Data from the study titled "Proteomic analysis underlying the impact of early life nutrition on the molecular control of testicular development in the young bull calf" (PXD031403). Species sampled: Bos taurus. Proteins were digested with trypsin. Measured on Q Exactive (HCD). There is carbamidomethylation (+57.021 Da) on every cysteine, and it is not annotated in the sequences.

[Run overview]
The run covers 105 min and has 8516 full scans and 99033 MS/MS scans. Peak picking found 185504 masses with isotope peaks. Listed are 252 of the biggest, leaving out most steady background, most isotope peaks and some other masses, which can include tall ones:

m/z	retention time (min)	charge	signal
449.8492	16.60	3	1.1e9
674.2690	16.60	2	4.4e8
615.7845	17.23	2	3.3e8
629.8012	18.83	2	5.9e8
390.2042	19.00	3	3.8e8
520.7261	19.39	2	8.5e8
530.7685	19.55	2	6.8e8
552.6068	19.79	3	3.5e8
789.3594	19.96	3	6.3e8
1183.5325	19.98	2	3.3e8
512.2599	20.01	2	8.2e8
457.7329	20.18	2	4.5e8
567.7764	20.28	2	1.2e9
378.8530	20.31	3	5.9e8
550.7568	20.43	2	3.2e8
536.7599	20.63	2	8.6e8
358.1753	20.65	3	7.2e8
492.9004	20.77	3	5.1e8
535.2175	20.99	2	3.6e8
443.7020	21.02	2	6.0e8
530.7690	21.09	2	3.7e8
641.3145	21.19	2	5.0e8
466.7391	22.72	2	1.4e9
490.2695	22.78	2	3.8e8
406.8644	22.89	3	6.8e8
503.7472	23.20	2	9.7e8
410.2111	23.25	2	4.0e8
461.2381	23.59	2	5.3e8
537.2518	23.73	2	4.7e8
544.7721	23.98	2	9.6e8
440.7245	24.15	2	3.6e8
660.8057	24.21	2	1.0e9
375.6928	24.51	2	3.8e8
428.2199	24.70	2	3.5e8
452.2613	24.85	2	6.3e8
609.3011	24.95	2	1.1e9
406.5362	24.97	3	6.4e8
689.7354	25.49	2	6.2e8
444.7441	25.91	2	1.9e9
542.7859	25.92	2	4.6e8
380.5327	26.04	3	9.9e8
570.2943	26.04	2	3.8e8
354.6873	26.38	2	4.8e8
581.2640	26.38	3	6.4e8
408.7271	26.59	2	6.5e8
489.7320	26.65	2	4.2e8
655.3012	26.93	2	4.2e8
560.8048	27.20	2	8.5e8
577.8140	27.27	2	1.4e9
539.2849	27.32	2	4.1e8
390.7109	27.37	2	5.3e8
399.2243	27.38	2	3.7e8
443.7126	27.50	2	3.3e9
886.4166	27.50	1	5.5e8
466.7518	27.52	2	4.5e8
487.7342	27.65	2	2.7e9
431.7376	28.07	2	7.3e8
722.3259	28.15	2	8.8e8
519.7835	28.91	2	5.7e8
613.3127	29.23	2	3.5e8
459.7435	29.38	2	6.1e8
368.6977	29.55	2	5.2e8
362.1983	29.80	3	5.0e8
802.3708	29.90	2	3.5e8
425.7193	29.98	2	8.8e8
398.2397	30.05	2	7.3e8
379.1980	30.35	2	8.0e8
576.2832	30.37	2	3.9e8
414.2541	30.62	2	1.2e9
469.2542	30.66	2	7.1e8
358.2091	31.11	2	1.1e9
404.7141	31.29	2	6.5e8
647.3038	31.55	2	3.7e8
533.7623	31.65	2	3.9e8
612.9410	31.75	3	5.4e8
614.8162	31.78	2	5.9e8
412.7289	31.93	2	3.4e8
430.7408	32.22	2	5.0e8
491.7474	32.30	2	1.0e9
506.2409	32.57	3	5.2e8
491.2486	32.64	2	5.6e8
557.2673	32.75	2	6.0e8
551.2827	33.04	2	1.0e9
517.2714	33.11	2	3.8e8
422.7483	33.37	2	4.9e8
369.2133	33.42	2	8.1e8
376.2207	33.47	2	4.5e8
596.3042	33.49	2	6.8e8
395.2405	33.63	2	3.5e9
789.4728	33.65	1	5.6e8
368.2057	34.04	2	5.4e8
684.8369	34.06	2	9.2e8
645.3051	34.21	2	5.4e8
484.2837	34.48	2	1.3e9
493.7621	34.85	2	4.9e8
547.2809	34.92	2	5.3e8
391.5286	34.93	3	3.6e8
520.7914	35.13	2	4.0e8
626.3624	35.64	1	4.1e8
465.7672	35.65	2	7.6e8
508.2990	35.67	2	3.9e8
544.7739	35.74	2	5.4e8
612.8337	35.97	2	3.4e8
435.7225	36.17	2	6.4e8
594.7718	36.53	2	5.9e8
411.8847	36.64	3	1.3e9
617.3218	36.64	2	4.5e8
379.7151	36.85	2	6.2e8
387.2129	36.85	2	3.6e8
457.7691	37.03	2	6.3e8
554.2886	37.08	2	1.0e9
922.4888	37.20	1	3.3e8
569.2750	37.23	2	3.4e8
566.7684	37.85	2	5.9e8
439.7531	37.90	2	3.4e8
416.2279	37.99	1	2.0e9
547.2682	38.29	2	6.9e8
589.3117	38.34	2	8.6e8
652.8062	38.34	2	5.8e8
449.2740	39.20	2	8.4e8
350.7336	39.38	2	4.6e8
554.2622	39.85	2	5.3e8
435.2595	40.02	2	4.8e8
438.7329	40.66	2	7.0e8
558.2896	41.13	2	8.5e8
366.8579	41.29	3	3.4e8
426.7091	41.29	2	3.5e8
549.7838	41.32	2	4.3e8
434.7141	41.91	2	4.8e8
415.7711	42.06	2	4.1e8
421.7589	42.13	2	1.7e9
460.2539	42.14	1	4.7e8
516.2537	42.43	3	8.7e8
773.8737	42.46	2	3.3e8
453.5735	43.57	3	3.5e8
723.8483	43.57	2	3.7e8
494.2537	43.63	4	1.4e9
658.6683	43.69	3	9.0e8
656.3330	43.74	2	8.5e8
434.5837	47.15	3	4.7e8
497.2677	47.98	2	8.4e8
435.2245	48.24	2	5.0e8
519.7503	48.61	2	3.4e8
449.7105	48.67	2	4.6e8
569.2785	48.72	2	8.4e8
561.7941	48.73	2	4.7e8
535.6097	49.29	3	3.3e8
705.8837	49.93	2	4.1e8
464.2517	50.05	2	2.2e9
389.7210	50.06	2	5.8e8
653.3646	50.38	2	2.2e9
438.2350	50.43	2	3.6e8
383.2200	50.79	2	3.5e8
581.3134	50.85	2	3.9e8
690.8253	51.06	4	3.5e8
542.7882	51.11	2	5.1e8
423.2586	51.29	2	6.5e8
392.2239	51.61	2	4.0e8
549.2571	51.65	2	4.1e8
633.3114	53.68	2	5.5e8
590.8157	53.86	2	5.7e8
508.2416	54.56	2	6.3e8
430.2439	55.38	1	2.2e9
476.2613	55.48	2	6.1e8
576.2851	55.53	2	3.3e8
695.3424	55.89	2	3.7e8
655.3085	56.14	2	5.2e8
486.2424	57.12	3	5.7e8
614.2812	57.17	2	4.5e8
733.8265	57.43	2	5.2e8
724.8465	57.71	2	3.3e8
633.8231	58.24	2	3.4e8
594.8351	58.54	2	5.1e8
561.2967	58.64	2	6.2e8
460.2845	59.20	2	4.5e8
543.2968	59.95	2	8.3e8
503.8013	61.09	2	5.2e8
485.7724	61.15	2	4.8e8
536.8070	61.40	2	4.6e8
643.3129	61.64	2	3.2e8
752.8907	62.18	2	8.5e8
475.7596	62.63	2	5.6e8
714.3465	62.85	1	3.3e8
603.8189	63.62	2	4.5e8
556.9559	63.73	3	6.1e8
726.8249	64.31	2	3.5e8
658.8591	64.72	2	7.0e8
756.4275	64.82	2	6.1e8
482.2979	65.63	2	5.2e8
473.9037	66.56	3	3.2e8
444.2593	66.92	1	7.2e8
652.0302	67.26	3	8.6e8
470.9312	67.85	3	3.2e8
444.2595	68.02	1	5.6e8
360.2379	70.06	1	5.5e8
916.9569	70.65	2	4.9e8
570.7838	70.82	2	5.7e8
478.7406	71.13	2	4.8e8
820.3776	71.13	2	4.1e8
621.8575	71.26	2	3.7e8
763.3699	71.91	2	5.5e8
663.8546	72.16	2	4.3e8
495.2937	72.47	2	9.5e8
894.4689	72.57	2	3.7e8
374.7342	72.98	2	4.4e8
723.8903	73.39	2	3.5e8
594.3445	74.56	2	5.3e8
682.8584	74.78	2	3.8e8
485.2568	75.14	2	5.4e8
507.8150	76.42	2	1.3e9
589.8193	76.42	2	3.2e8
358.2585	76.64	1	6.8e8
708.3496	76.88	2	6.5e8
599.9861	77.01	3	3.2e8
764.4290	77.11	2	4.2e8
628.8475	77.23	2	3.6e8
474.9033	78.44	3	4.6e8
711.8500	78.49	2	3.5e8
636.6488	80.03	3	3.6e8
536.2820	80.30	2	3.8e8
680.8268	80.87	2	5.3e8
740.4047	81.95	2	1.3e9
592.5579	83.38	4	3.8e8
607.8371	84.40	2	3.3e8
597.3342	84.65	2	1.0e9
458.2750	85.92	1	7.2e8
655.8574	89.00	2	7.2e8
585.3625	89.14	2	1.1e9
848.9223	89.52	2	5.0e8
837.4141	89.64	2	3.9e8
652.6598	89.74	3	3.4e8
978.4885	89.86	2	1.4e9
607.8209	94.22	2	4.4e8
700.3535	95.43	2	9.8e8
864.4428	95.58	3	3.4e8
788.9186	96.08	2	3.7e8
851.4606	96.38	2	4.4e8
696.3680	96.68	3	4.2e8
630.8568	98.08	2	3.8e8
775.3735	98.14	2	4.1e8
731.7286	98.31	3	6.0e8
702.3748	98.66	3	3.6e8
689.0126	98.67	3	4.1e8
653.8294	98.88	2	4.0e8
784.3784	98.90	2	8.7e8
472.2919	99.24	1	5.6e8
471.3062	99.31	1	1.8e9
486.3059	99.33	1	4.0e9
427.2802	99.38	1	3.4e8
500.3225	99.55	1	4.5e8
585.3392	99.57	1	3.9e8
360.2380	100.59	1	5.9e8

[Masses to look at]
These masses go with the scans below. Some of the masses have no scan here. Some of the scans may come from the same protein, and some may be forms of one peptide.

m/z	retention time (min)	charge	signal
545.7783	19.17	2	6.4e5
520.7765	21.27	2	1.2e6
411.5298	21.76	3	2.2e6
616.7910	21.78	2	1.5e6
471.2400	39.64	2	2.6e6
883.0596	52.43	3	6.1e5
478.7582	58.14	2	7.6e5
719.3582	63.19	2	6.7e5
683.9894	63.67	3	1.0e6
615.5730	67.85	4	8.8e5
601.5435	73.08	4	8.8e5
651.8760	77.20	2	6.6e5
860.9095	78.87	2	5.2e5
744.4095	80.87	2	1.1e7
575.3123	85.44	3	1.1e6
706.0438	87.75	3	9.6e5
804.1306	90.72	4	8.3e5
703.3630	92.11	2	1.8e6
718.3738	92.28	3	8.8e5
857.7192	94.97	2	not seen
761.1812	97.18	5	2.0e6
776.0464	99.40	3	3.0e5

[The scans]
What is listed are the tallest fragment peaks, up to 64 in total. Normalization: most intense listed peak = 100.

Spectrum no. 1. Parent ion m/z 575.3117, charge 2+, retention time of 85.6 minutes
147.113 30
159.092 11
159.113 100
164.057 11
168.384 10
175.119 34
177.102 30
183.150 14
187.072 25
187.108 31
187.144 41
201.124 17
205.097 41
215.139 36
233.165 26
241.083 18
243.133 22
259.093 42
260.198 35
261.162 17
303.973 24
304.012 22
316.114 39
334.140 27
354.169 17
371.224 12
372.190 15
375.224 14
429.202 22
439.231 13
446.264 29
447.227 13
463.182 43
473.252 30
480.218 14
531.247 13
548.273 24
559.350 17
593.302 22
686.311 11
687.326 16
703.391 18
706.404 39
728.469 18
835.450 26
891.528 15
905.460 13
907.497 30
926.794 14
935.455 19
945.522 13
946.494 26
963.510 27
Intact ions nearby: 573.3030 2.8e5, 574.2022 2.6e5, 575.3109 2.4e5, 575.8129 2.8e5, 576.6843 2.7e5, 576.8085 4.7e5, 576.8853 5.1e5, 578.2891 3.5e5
Candidate: SVQEFLADLK (99%)
Protein: Tyrosine-protein kinase BAZ1B (BAZ1B, E1B6X6)
Matched peaks:
* 147.113 = y1
* 260.198 = y2
* 375.224 = y3
* 446.264 = y4
* 559.350 = y5
* 706.404 = y6
* 835.450 = y7
* 963.510 = y8
* 187.108 = b2
* 945.522 = y8-H2O
* 946.494 = y8-NH3
* 473.252 = y8-H2O 2+
* 687.326 = b6-NH3
* 159.113 = a2
* 447.227 = int(FLAD)

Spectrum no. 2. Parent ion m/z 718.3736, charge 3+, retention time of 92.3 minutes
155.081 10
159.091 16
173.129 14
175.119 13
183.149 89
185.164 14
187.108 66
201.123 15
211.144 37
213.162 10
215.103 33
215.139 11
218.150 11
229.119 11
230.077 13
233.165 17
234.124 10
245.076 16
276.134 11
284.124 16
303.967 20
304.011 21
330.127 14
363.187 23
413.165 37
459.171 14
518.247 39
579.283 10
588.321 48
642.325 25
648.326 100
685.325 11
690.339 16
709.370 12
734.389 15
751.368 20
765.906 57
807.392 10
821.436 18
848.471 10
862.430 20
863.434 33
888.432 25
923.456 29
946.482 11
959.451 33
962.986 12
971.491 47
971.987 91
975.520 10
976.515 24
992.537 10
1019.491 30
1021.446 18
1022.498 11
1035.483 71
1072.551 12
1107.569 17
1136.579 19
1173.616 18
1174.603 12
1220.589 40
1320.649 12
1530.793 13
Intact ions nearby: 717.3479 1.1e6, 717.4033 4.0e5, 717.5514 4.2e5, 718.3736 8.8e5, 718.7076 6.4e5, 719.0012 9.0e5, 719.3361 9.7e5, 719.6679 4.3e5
Candidate: PLPGEEPLFTIAHTQEAFR (99%)
Protein: Tyrosine-protein kinase BAZ1B (BAZ1B, E1B6X6)
Matched peaks:
* 175.119 = y1
* 751.368 = y6
* 888.432 = y7
* 1072.551 = y9
* 1173.616 = y10
* 1320.649 = y11
* 1530.793 = y13
* 765.906 = y13 2+
* 923.456 = y16 2+
* 971.987 = y17 2+
* 648.326 = y17 3+
* 211.144 = b2
* 962.986 = y17-H2O 2+
* 183.149 = a2
* 284.124 = int(PGE)
* 413.165 = int(PGEE)

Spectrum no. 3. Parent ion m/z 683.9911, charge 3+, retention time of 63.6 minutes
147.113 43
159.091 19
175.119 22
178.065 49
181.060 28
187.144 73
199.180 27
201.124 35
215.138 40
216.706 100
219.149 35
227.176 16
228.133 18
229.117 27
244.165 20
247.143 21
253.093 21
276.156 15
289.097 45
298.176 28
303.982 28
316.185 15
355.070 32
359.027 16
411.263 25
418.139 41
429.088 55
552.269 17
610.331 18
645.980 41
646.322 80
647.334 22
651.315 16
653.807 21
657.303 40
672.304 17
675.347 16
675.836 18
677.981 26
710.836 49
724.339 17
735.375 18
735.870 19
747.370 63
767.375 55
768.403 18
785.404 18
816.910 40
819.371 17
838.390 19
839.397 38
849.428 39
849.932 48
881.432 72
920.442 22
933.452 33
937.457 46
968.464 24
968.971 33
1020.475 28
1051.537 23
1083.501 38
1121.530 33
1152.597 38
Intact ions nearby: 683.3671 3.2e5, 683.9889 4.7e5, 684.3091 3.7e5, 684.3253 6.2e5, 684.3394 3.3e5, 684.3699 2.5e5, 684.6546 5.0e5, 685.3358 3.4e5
Candidate: CQEVINWLDRNQM[+15.9949]AEK (90%)
Protein: Heat shock-related 70 kDa protein 2 (HSPA2, P34933)
Matched peaks:
* 147.113 = y1
* 276.156 = y2
* 653.807 = y10 2+
* 710.836 = y11 2+
* 767.375 = y12 2+
* 816.910 = y13 2+
* 881.432 = y14 2+
* 289.097 = b2
* 418.139 = b3
* 735.375 = y12-CH4SO 2+
* 849.428 = y14-CH4SO 2+
* 677.981 = precursor-H2O 3+
* 159.091 = imm. W
* 735.870 = y12-CH4SO 2+ M+1
* 849.932 = y14-CH4SO 2+ M+1

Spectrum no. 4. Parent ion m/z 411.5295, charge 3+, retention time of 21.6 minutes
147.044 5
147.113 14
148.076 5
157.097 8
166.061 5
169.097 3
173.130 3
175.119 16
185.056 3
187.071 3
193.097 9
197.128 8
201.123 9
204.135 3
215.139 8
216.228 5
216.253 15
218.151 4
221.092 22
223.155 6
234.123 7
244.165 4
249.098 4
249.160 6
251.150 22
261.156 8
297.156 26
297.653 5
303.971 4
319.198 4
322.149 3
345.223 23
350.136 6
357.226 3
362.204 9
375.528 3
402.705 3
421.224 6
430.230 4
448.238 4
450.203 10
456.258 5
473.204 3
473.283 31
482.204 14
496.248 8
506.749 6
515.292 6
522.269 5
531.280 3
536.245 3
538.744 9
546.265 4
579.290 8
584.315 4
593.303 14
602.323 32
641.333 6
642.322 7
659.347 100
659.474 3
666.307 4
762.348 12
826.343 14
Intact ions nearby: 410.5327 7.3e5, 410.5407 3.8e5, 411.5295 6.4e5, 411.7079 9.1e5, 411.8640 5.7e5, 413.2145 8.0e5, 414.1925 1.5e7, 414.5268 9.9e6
Candidate: GVLHCAM[+15.9949]ETAK (99%)
Protein: Mitochondrial dicarboxylate carrier (SLC25A10, F1MBS4)
Matched peaks:
* 147.113 = y1
* 218.151 = y2
* 319.198 = y3
* 448.238 = y4
* 666.307 = y6
* 826.343 = y7
* 482.204 = y8 2+
* 538.744 = y9 2+
* 157.097 = b2
* 201.123 = y2-NH3
* 430.230 = y4-H2O
* 531.280 = y5-CH4SO
* 762.348 = y7-CH4SO
* 450.203 = y8-CH4SO 2+
* 473.204 = y8-H2O 2+
* 506.749 = y9-CH4SO 2+
Probable second peptide in the scan: YGEQGLR/2 at m/z 411.71, with y1 175.119, b2 221.092, y3 345.223, b3 350.136, y4 473.283, y5 602.323, y6 659.347

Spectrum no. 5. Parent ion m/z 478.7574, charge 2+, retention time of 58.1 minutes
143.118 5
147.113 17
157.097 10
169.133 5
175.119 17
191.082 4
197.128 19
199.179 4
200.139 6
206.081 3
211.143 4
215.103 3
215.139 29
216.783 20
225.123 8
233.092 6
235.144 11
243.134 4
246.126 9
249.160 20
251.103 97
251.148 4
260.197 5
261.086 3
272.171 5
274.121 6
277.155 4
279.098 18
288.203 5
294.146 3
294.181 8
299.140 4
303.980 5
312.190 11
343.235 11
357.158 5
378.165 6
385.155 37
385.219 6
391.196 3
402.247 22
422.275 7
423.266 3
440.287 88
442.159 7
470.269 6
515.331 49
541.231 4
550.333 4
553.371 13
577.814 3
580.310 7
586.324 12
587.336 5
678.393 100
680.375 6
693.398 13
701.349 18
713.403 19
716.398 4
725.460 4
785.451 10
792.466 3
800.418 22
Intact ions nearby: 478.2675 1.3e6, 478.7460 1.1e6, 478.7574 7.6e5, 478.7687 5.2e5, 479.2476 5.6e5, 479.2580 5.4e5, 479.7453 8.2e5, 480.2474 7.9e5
Candidate: GVVDYYLK (90%)
Protein: Zinc finger and BTB domain-containing protein 7A (ZBTB7A, A0AAA9T2R9)
Matched peaks:
* 147.113 = y1
* 260.197 = y2
* 423.266 = y3
* 586.324 = y4
* 701.349 = y5
* 800.418 = y6
* 157.097 = b2
Probable second peptide in the scan: ELCLPPVK/2 at m/z 478.27, with b2 243.134, y3 343.235, y4 440.287, y5 553.371, y6 713.403

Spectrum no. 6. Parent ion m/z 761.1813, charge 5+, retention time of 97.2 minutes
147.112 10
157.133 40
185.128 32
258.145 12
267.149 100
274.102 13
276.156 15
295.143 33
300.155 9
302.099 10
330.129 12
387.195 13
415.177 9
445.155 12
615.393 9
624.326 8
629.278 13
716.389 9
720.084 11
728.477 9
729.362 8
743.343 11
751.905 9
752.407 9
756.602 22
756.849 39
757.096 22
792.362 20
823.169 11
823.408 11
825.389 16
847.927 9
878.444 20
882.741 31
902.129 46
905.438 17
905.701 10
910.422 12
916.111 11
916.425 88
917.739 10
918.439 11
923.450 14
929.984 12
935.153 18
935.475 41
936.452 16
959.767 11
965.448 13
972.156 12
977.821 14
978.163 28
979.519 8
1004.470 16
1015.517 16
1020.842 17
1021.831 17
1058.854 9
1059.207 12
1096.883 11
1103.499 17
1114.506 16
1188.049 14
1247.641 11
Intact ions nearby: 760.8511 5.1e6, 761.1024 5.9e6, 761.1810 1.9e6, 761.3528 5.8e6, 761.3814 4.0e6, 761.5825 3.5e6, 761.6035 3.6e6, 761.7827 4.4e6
Candidate: no confident match

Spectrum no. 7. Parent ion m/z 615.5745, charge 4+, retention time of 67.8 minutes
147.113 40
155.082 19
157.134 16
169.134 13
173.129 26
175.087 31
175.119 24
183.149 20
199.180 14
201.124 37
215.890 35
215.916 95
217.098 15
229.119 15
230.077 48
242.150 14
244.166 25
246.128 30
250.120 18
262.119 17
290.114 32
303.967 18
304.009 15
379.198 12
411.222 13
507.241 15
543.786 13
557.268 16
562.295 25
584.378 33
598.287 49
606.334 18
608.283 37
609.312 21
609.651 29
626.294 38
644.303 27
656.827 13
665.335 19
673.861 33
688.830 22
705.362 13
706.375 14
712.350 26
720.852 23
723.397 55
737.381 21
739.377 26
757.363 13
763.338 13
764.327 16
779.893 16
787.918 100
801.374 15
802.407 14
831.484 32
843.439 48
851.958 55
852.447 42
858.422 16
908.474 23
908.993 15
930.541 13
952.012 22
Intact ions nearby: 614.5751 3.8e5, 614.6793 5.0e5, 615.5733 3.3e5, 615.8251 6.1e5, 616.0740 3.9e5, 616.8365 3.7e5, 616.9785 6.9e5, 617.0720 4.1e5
Candidate: W[+15.9949]SGPLSLQEVDERPQHPLQVK (65%) or WSGP[+15.9949]LSLQEVDERPQHPLQVK (10%)
Positional isomers that this scan does not fully resolve.
Protein: Phosphatidylethanolamine-binding protein 1 (PEBP1, P13696), if the peptide is right
Matched peaks, assuming the first:
* 147.113 = y1
* 244.166 = y4 2+
* 584.378 = y5
* 673.861 = y11 2+
* 723.397 = y12 2+
* 787.918 = y13 2+
* 851.958 = y14 2+
* 908.474 = y15 2+
* 952.012 = y16 2+
* 290.114 = b2
* 557.268 = b5
* 644.303 = b6
* 757.363 = b13 2+
* 843.439 = y14-NH3 2+
* 626.294 = b6-H2O
* 739.377 = b7-H2O
* 175.087 = a1
* 262.119 = a2

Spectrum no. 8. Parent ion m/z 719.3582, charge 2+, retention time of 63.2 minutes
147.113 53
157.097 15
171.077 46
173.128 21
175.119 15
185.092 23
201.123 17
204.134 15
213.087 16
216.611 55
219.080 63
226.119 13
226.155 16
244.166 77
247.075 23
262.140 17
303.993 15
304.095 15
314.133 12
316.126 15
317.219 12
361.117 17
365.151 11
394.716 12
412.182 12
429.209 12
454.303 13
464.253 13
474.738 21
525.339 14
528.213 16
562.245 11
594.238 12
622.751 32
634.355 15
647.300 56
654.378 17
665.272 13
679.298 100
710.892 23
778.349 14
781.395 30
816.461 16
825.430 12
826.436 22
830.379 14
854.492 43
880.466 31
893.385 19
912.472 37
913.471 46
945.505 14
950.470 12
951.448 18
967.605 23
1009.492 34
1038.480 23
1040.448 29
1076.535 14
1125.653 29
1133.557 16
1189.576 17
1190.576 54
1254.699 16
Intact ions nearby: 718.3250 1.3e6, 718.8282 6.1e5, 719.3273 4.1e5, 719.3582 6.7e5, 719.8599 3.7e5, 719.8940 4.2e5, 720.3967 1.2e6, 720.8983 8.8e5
Candidate: SGGNLEVM[+15.9949]GLM[+15.9949]LGK (99%)
Protein: COP9 signalosome complex subunit 5 (COPS5, F1MBP8)
Matched peaks:
* 147.113 = y1
* 204.134 = y2
* 317.219 = y3
* 464.253 = y4
* 634.355 = y6
* 781.395 = y7
* 880.466 = y8
* 316.126 = b4
* 429.209 = b5
* 816.461 = y8-CH4SO
* 945.505 = y9-CH4SO
* 412.182 = b5-NH3
Probable second peptide in the scan: DMGGYSTTTDFIK/2 at m/z 718.32, with b2 247.075, b3 304.095, b4 361.117, y7 825.430, y8 912.472, y11 1189.576

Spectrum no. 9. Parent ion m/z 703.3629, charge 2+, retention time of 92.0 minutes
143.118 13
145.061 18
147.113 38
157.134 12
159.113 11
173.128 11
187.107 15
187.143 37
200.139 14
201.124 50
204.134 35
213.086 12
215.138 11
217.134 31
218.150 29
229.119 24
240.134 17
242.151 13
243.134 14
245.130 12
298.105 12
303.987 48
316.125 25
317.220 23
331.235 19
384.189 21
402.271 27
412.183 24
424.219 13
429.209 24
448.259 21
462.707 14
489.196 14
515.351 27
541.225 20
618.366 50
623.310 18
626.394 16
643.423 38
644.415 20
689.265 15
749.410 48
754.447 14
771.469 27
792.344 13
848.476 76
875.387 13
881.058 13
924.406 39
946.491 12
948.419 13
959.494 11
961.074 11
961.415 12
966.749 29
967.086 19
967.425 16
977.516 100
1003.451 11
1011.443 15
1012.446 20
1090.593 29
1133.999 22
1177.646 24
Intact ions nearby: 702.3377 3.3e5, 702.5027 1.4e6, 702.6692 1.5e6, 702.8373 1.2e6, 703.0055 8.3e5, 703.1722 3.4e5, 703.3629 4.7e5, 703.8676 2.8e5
Relative to scan 8, the neutral mass is about 31.99 Da lighter. The peaks in common include that scan's b4, b5, y1, y2 and y3. Moved by the same mass: scan 8's y7 to 749.410, y8 to 848.476.
Candidate: SGGNLEVMGLMLGK (99%)
Protein: COP9 signalosome complex subunit 5 (COPS5, F1MBP8)
Matched peaks:
* 147.113 = y1
* 204.134 = y2
* 317.220 = y3
* 448.259 = y4
* 618.366 = y6
* 749.410 = y7
* 848.476 = y8
* 977.516 = y9
* 1090.593 = y10
* 145.061 = b2
* 316.125 = b4
* 429.209 = b5
* 187.107 = y2-NH3
* 959.494 = y9-H2O
* 412.183 = b5-NH3
* 541.225 = b6-NH3

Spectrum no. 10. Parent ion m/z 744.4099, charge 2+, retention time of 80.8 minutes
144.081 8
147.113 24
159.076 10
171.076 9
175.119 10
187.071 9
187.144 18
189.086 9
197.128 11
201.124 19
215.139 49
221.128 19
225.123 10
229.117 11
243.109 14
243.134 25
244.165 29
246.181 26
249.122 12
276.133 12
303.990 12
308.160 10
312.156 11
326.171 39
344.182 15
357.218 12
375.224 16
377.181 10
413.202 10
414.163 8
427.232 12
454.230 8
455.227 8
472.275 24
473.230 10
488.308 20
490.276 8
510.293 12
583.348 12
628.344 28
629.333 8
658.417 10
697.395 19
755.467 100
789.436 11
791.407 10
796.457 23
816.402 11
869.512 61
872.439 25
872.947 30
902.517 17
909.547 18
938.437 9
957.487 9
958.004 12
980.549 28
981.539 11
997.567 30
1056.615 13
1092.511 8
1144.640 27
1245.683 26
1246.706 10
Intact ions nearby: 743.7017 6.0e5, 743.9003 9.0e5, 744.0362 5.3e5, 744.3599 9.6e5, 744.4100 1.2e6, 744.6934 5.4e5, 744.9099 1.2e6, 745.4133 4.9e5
Candidate: ELTFQNPGLIEVK (99%)
Protein: LRR binding FLII interacting protein 1 (LRRFIP1, A0A3Q1LNF7)
Matched peaks:
* 147.113 = y1
* 246.181 = y2
* 375.224 = y3
* 488.308 = y4
* 658.417 = y6
* 755.467 = y7
* 869.512 = y8
* 997.567 = y9
* 1144.640 = y10
* 1245.683 = y11
* 243.134 = b2
* 344.182 = b3
* 980.549 = y9-NH3
* 225.123 = b2-H2O
* 326.171 = b3-H2O
* 215.139 = a2
* 201.124 = int(EV-CO)
* 221.128 = int(TF-CO)
* 229.117 = int(EV)
* 243.109 = int(QN)
* 249.122 = int(TF)
* 276.133 = int(FQ)
* 377.181 = int(TFQ)
* 510.293 = int(PGLIE)

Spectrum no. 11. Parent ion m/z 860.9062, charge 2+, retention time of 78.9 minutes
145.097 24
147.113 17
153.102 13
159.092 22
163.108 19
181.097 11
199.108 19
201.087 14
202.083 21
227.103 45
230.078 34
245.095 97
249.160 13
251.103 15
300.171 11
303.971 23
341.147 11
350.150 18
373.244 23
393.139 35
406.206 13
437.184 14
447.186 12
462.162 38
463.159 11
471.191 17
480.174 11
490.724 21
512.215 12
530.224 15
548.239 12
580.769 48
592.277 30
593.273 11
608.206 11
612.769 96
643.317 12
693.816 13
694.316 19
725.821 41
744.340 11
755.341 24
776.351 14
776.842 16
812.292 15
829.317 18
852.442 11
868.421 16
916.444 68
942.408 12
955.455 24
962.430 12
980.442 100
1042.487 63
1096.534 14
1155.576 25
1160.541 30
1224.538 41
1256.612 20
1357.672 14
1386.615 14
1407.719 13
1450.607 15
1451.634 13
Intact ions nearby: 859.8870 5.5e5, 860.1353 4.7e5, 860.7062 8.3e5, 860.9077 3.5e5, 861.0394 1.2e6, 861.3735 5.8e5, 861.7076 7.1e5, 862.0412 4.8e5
Candidate: EAYTTLSSLYGEMQK (99%)
Protein: Osteoclastosis associated transmembrane protein 1 (OSTM1, Q0VCT5)
Matched peaks:
* 147.113 = y1
* 406.206 = y3
* 592.277 = y5
* 755.341 = y6
* 868.421 = y7
* 955.455 = y8
* 1042.487 = y9
* 1155.576 = y10
* 1256.612 = y11
* 1357.672 = y12
* 201.087 = b2
* 447.186 = b4-H2O
* 548.239 = b5-H2O

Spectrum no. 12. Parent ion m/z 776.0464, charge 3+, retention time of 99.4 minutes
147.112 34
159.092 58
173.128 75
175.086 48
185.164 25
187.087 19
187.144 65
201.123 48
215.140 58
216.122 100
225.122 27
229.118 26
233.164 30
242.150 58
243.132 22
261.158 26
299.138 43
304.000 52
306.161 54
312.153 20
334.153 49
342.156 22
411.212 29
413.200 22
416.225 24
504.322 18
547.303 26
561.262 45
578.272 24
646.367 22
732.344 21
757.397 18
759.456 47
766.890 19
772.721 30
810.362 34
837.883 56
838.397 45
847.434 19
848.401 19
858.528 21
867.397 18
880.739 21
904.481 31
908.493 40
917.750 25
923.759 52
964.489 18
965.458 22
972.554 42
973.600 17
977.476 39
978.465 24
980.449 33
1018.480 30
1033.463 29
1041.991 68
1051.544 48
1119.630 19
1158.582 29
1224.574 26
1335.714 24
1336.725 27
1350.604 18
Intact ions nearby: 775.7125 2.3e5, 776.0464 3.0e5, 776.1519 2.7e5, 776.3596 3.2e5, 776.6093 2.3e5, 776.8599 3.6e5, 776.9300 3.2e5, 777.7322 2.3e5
Candidate: no confident match

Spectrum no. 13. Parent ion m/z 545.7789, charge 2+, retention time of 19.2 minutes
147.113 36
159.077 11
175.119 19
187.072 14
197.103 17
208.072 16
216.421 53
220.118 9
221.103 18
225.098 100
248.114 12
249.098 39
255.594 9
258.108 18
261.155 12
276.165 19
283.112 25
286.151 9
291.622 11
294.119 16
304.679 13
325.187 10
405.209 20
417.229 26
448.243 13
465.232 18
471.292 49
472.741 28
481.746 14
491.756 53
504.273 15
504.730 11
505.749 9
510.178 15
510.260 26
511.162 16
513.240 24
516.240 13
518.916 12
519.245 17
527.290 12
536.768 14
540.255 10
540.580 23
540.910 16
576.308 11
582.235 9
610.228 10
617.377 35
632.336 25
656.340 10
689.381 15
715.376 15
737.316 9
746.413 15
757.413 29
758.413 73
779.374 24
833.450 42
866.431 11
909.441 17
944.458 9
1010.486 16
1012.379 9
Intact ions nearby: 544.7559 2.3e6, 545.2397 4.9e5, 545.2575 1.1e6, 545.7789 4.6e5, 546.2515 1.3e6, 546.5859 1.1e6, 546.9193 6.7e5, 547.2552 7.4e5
Candidate: AGESESNLRK (99%)
Protein: Transitional endoplasmic reticulum ATPase (VCP, Q3ZBT1)
Matched peaks:
* 147.113 = y1
* 617.377 = y5
* 746.413 = y6
* 833.450 = y7
* 417.229 = y7 2+
* 481.746 = y8 2+
* 510.260 = y9 2+
* 258.108 = b3
* 944.458 = b9
* 472.741 = y8-H2O 2+
* 536.768 = precursor-H2O 2+

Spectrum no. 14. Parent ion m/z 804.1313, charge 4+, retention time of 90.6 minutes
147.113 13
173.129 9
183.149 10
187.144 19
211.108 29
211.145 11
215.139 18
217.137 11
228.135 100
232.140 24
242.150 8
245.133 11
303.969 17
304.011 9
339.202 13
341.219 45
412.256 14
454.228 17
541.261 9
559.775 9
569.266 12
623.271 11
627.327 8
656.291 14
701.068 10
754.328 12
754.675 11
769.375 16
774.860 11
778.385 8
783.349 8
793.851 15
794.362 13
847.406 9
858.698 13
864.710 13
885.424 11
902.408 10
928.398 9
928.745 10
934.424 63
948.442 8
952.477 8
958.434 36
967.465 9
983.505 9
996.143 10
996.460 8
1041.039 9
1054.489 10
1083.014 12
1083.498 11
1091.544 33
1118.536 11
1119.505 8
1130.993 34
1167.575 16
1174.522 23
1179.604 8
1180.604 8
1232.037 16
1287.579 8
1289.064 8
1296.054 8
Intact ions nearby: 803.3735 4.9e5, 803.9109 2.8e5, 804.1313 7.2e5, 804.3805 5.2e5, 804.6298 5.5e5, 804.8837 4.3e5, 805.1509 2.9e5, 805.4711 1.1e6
Candidate: VQLAPLQDSPPVHEDDRAFEVMDEFDGR isolated at M+1 (90%)
Protein: Tight junction protein 2 (TJP2, A0A3Q1NJS7)
Matched peaks:
* 232.140 = y2
* 623.271 = y5
* 793.851 = y13 2+
* 1130.993 = y19 2+
* 754.328 = y19 3+
* 1174.522 = y20 2+
* 783.349 = y20 3+
* 1232.037 = y21 2+
* 1296.054 = y22 2+
* 934.424 = y24 3+
* 228.135 = b2
* 341.219 = b3
* 412.256 = b4
* 211.108 = b2-NH3
* 183.149 = int(PL-CO)
* 211.145 = int(PL)
* 242.150 = int(QL)
* 339.202 = int(PLQ)
* 454.228 = int(PLQD)
* 541.261 = int(PLQDS)

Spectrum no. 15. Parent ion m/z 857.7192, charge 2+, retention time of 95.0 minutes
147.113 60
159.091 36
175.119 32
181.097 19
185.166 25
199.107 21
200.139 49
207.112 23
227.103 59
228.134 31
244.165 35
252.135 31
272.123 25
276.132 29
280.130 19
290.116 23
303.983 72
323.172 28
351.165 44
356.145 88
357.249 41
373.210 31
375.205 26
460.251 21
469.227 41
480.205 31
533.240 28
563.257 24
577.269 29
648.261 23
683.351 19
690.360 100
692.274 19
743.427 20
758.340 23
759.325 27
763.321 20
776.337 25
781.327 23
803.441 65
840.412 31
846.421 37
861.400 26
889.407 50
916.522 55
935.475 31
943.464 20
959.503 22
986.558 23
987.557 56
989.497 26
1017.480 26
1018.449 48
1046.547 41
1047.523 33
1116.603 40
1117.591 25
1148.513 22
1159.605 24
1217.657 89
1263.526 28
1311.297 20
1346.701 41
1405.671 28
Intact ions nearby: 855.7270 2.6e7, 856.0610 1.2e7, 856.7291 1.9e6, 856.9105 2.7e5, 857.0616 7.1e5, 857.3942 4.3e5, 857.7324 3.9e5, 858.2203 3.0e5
Candidate: no reliable match

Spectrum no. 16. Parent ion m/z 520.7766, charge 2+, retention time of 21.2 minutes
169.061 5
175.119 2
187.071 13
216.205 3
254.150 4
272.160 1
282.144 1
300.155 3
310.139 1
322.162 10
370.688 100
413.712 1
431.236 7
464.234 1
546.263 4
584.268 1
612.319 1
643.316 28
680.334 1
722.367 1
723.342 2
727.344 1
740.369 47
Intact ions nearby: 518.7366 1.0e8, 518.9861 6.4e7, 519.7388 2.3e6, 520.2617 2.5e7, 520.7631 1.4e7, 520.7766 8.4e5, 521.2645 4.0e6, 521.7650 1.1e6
Candidate: ITVDHVSNR (90%)
Protein: NHL repeat-containing protein 2 (NHLRC2, A4IF69)
Matched peaks:
* 175.119 = y1
* 612.319 = y5
* 727.344 = y6
* 413.712 = y7 2+
* 464.234 = y8 2+
Probable second peptide in the scan: EGIPPDQQR/2 at m/z 520.26, with b2 187.071, b3 300.155, y3 431.236, y4 546.263, y5 643.316, y6 740.369

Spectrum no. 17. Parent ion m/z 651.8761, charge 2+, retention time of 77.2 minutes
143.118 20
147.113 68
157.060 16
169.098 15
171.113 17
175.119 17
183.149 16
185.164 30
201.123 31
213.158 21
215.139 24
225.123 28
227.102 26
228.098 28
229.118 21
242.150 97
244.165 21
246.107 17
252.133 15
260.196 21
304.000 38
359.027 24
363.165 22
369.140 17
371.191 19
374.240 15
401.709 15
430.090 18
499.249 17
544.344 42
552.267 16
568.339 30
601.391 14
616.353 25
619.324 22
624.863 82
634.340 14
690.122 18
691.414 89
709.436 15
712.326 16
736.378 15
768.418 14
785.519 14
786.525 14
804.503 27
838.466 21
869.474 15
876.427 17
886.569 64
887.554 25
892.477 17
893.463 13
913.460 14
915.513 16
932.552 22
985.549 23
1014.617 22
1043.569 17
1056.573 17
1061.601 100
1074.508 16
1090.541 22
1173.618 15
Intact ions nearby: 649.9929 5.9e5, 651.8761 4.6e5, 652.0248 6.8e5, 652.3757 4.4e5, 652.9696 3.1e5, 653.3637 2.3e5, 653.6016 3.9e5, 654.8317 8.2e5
Candidate: LQEQIFGLQVK (99%)
Protein: Jade family PHD finger 3 (JADE3, G3X6H5)
Matched peaks:
* 147.113 = y1
* 374.240 = y3
* 544.344 = y5
* 691.414 = y6
* 804.503 = y7
* 932.552 = y8
* 1061.601 = y9
* 242.150 = b2
* 371.191 = b3
* 499.249 = b4
* 225.123 = b2-NH3

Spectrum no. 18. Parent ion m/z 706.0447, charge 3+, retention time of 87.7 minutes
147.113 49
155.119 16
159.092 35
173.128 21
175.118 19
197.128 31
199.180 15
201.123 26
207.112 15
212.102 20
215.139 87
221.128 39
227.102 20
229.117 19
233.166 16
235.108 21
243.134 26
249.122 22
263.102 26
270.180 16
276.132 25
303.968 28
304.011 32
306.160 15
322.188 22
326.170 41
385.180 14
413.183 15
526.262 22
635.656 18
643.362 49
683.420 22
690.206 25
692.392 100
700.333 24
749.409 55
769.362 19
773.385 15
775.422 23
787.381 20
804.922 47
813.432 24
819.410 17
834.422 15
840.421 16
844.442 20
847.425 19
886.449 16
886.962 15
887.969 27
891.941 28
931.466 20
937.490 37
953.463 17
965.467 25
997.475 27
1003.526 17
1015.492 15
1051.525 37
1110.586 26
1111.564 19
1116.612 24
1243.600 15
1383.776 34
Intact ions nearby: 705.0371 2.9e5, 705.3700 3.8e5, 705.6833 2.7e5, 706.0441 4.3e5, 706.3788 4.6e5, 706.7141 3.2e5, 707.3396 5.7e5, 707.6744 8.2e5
Against scan 10, the neutral mass is about 628.31 Da heavier. The peaks in common include that scan's b2 and y1. Moved by the same mass: that scan's y3 to 1003.526 (y8 here), y4 to 1116.612 (y9 here), y7 to 1383.776 (y12 here).
Candidate: ELTFQNPGLIEVKEELEK (99%)
Protein: LRR binding FLII interacting protein 1 (LRRFIP1, A0A3Q1LNF7)
Matched peaks:
* 147.113 = y1
* 775.422 = y6
* 1003.526 = y8
* 1116.612 = y9
* 1383.776 = y12
* 692.392 = y12 2+
* 749.409 = y13 2+
* 813.432 = y14 2+
* 886.962 = y15 2+
* 937.490 = y16 2+
* 243.134 = b2
* 804.922 = y14-NH3 2+
* 326.170 = b3-H2O
* 215.139 = a2

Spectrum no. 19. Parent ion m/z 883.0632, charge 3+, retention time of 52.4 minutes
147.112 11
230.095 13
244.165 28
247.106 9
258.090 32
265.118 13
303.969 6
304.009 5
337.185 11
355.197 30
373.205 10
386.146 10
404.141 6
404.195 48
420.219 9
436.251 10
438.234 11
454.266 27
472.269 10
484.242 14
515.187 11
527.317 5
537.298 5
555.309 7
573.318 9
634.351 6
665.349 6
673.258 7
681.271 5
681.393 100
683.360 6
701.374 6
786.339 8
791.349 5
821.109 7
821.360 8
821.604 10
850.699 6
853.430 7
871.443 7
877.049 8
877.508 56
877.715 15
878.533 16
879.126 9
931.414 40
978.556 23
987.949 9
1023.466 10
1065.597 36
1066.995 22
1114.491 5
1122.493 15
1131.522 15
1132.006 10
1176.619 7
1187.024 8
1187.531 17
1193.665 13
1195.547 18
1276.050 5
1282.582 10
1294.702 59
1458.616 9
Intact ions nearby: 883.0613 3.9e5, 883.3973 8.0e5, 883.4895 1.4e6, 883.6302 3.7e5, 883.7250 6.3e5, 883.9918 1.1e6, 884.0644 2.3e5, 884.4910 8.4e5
Candidate: PCQESALPQISEAERESSEDPCK (90%)
Protein: LRR binding FLII interacting protein 1 (LRRFIP1, A0A3Q1LNF7)
Matched peaks:
* 147.112 = y1
* 404.195 = y3
* 931.414 = y16 2+
* 987.949 = y17 2+
* 1023.466 = y18 2+
* 1066.995 = y19 2+
* 1131.522 = y20 2+
* 1195.547 = y21 2+
* 850.699 = y22 3+
* 258.090 = b2
* 386.146 = b3
* 515.187 = b4
* 673.258 = b6
* 786.339 = b7
* 1122.493 = b20 2+
* 1187.024 = y21-NH3 2+
* 230.095 = a2
* 877.049 = precursor-H2O 3+
* 1187.531 = y21-NH3 2+ M+1

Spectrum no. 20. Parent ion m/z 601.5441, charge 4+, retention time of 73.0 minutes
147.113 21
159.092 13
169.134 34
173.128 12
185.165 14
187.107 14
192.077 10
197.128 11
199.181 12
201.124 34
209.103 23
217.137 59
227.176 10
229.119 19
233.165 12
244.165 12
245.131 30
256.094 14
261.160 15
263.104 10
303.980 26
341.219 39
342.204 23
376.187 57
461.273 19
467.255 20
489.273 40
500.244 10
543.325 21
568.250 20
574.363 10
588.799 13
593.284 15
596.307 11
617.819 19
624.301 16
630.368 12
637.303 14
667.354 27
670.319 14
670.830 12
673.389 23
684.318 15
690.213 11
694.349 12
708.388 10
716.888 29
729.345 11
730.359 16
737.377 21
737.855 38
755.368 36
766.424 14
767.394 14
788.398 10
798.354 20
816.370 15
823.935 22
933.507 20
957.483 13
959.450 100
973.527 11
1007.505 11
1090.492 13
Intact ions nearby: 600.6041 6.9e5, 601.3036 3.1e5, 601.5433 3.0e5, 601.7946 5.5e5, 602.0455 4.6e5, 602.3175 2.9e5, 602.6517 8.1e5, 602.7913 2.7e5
Candidate: AHPFFESISWEDLHHQTPPK (90%)
Protein: 3-phosphoinositide-dependent protein kinase 1 (PDPK1, A0AAA9S663)
Matched peaks:
* 147.113 = y1
* 244.165 = y2
* 341.219 = y3
* 694.349 = y11 2+
* 737.855 = y12 2+
* 209.103 = b2
* 729.345 = b6
* 816.370 = b7
* 798.354 = b7-H2O
* 159.092 = imm. W

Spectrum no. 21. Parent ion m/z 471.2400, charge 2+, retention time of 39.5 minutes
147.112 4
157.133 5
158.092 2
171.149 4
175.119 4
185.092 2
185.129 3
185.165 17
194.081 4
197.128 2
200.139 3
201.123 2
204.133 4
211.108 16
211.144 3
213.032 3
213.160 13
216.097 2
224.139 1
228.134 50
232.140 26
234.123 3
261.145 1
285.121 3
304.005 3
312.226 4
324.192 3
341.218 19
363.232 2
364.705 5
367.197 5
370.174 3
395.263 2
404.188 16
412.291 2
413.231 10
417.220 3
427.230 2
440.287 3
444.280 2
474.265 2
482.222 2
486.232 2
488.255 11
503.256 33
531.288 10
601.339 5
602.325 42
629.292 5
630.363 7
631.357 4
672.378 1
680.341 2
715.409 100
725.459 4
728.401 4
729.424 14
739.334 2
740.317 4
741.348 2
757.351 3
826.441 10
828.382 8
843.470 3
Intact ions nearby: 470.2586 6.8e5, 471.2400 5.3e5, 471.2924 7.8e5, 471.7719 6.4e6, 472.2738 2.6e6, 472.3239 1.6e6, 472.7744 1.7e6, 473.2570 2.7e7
Candidate: LAQFDYGK (90%)
Protein: ATPase family AAA domain-containing protein 3 (ATAD3, A7YWC4)
Matched peaks:
* 147.112 = y1
* 204.133 = y2
* 367.197 = y3
* 482.222 = y4
* 629.292 = y5
* 757.351 = y6
* 828.382 = y7
* 185.129 = b2
* 739.334 = y6-H2O
* 740.317 = y6-NH3
* 370.174 = y6-H2O 2+
* 157.133 = a2

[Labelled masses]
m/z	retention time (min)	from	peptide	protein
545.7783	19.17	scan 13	AGESESNLRK	VCP
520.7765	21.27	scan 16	ITVDHVSNR	NHLRC2
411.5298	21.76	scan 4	GVLHCAM[+15.9949]ETAK	SLC25A10
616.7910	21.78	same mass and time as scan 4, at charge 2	GVLHCAM[+15.9949]ETAK	SLC25A10
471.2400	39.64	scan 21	LAQFDYGK	ATAD3
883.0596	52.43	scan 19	PCQESALPQISEAERESSEDPCK	LRRFIP1
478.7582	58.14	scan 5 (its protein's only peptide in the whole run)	GVVDYYLK	ZBTB7A (rests on one peptide)
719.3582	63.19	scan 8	SGGNLEVM[+15.9949]GLM[+15.9949]LGK	COPS5
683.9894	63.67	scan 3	CQEVINWLDRNQM[+15.9949]AEK	HSPA2
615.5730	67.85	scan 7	W[+15.9949]SGPLSLQEVDERPQHPLQVK (uncertain)	PEBP1, if the peptide is right
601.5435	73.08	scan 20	AHPFFESISWEDLHHQTPPK	PDPK1
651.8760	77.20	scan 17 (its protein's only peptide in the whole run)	LQEQIFGLQVK	JADE3 (rests on one peptide)
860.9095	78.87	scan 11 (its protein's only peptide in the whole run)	EAYTTLSSLYGEMQK	OSTM1 (rests on one peptide)
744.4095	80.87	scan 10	ELTFQNPGLIEVK	LRRFIP1
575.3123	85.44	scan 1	SVQEFLADLK	BAZ1B
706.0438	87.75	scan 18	ELTFQNPGLIEVKEELEK	LRRFIP1
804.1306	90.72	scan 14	VQLAPLQDSPPVHEDDRAFEVMDEFDGR isolated at M+1	TJP2
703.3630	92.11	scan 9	SGGNLEVMGLMLGK	COPS5
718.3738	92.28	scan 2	PLPGEEPLFTIAHTQEAFR	BAZ1B
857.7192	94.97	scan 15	unassigned	-
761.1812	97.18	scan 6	unassigned	-
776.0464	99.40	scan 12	unassigned	-

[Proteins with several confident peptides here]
- Scans 1 and 2: 2 peptides of Tyrosine-protein kinase BAZ1B (BAZ1B, E1B6X6). These scans cover residues 15-33 and 1399-1408 of its 1482 residues.
- Scans 10, 18 and 19: 3 peptides of LRR binding FLII interacting protein 1 (LRRFIP1, A0A3Q1LNF7). These scans cover residues 626-648 and 829-846 of its 1034 residues.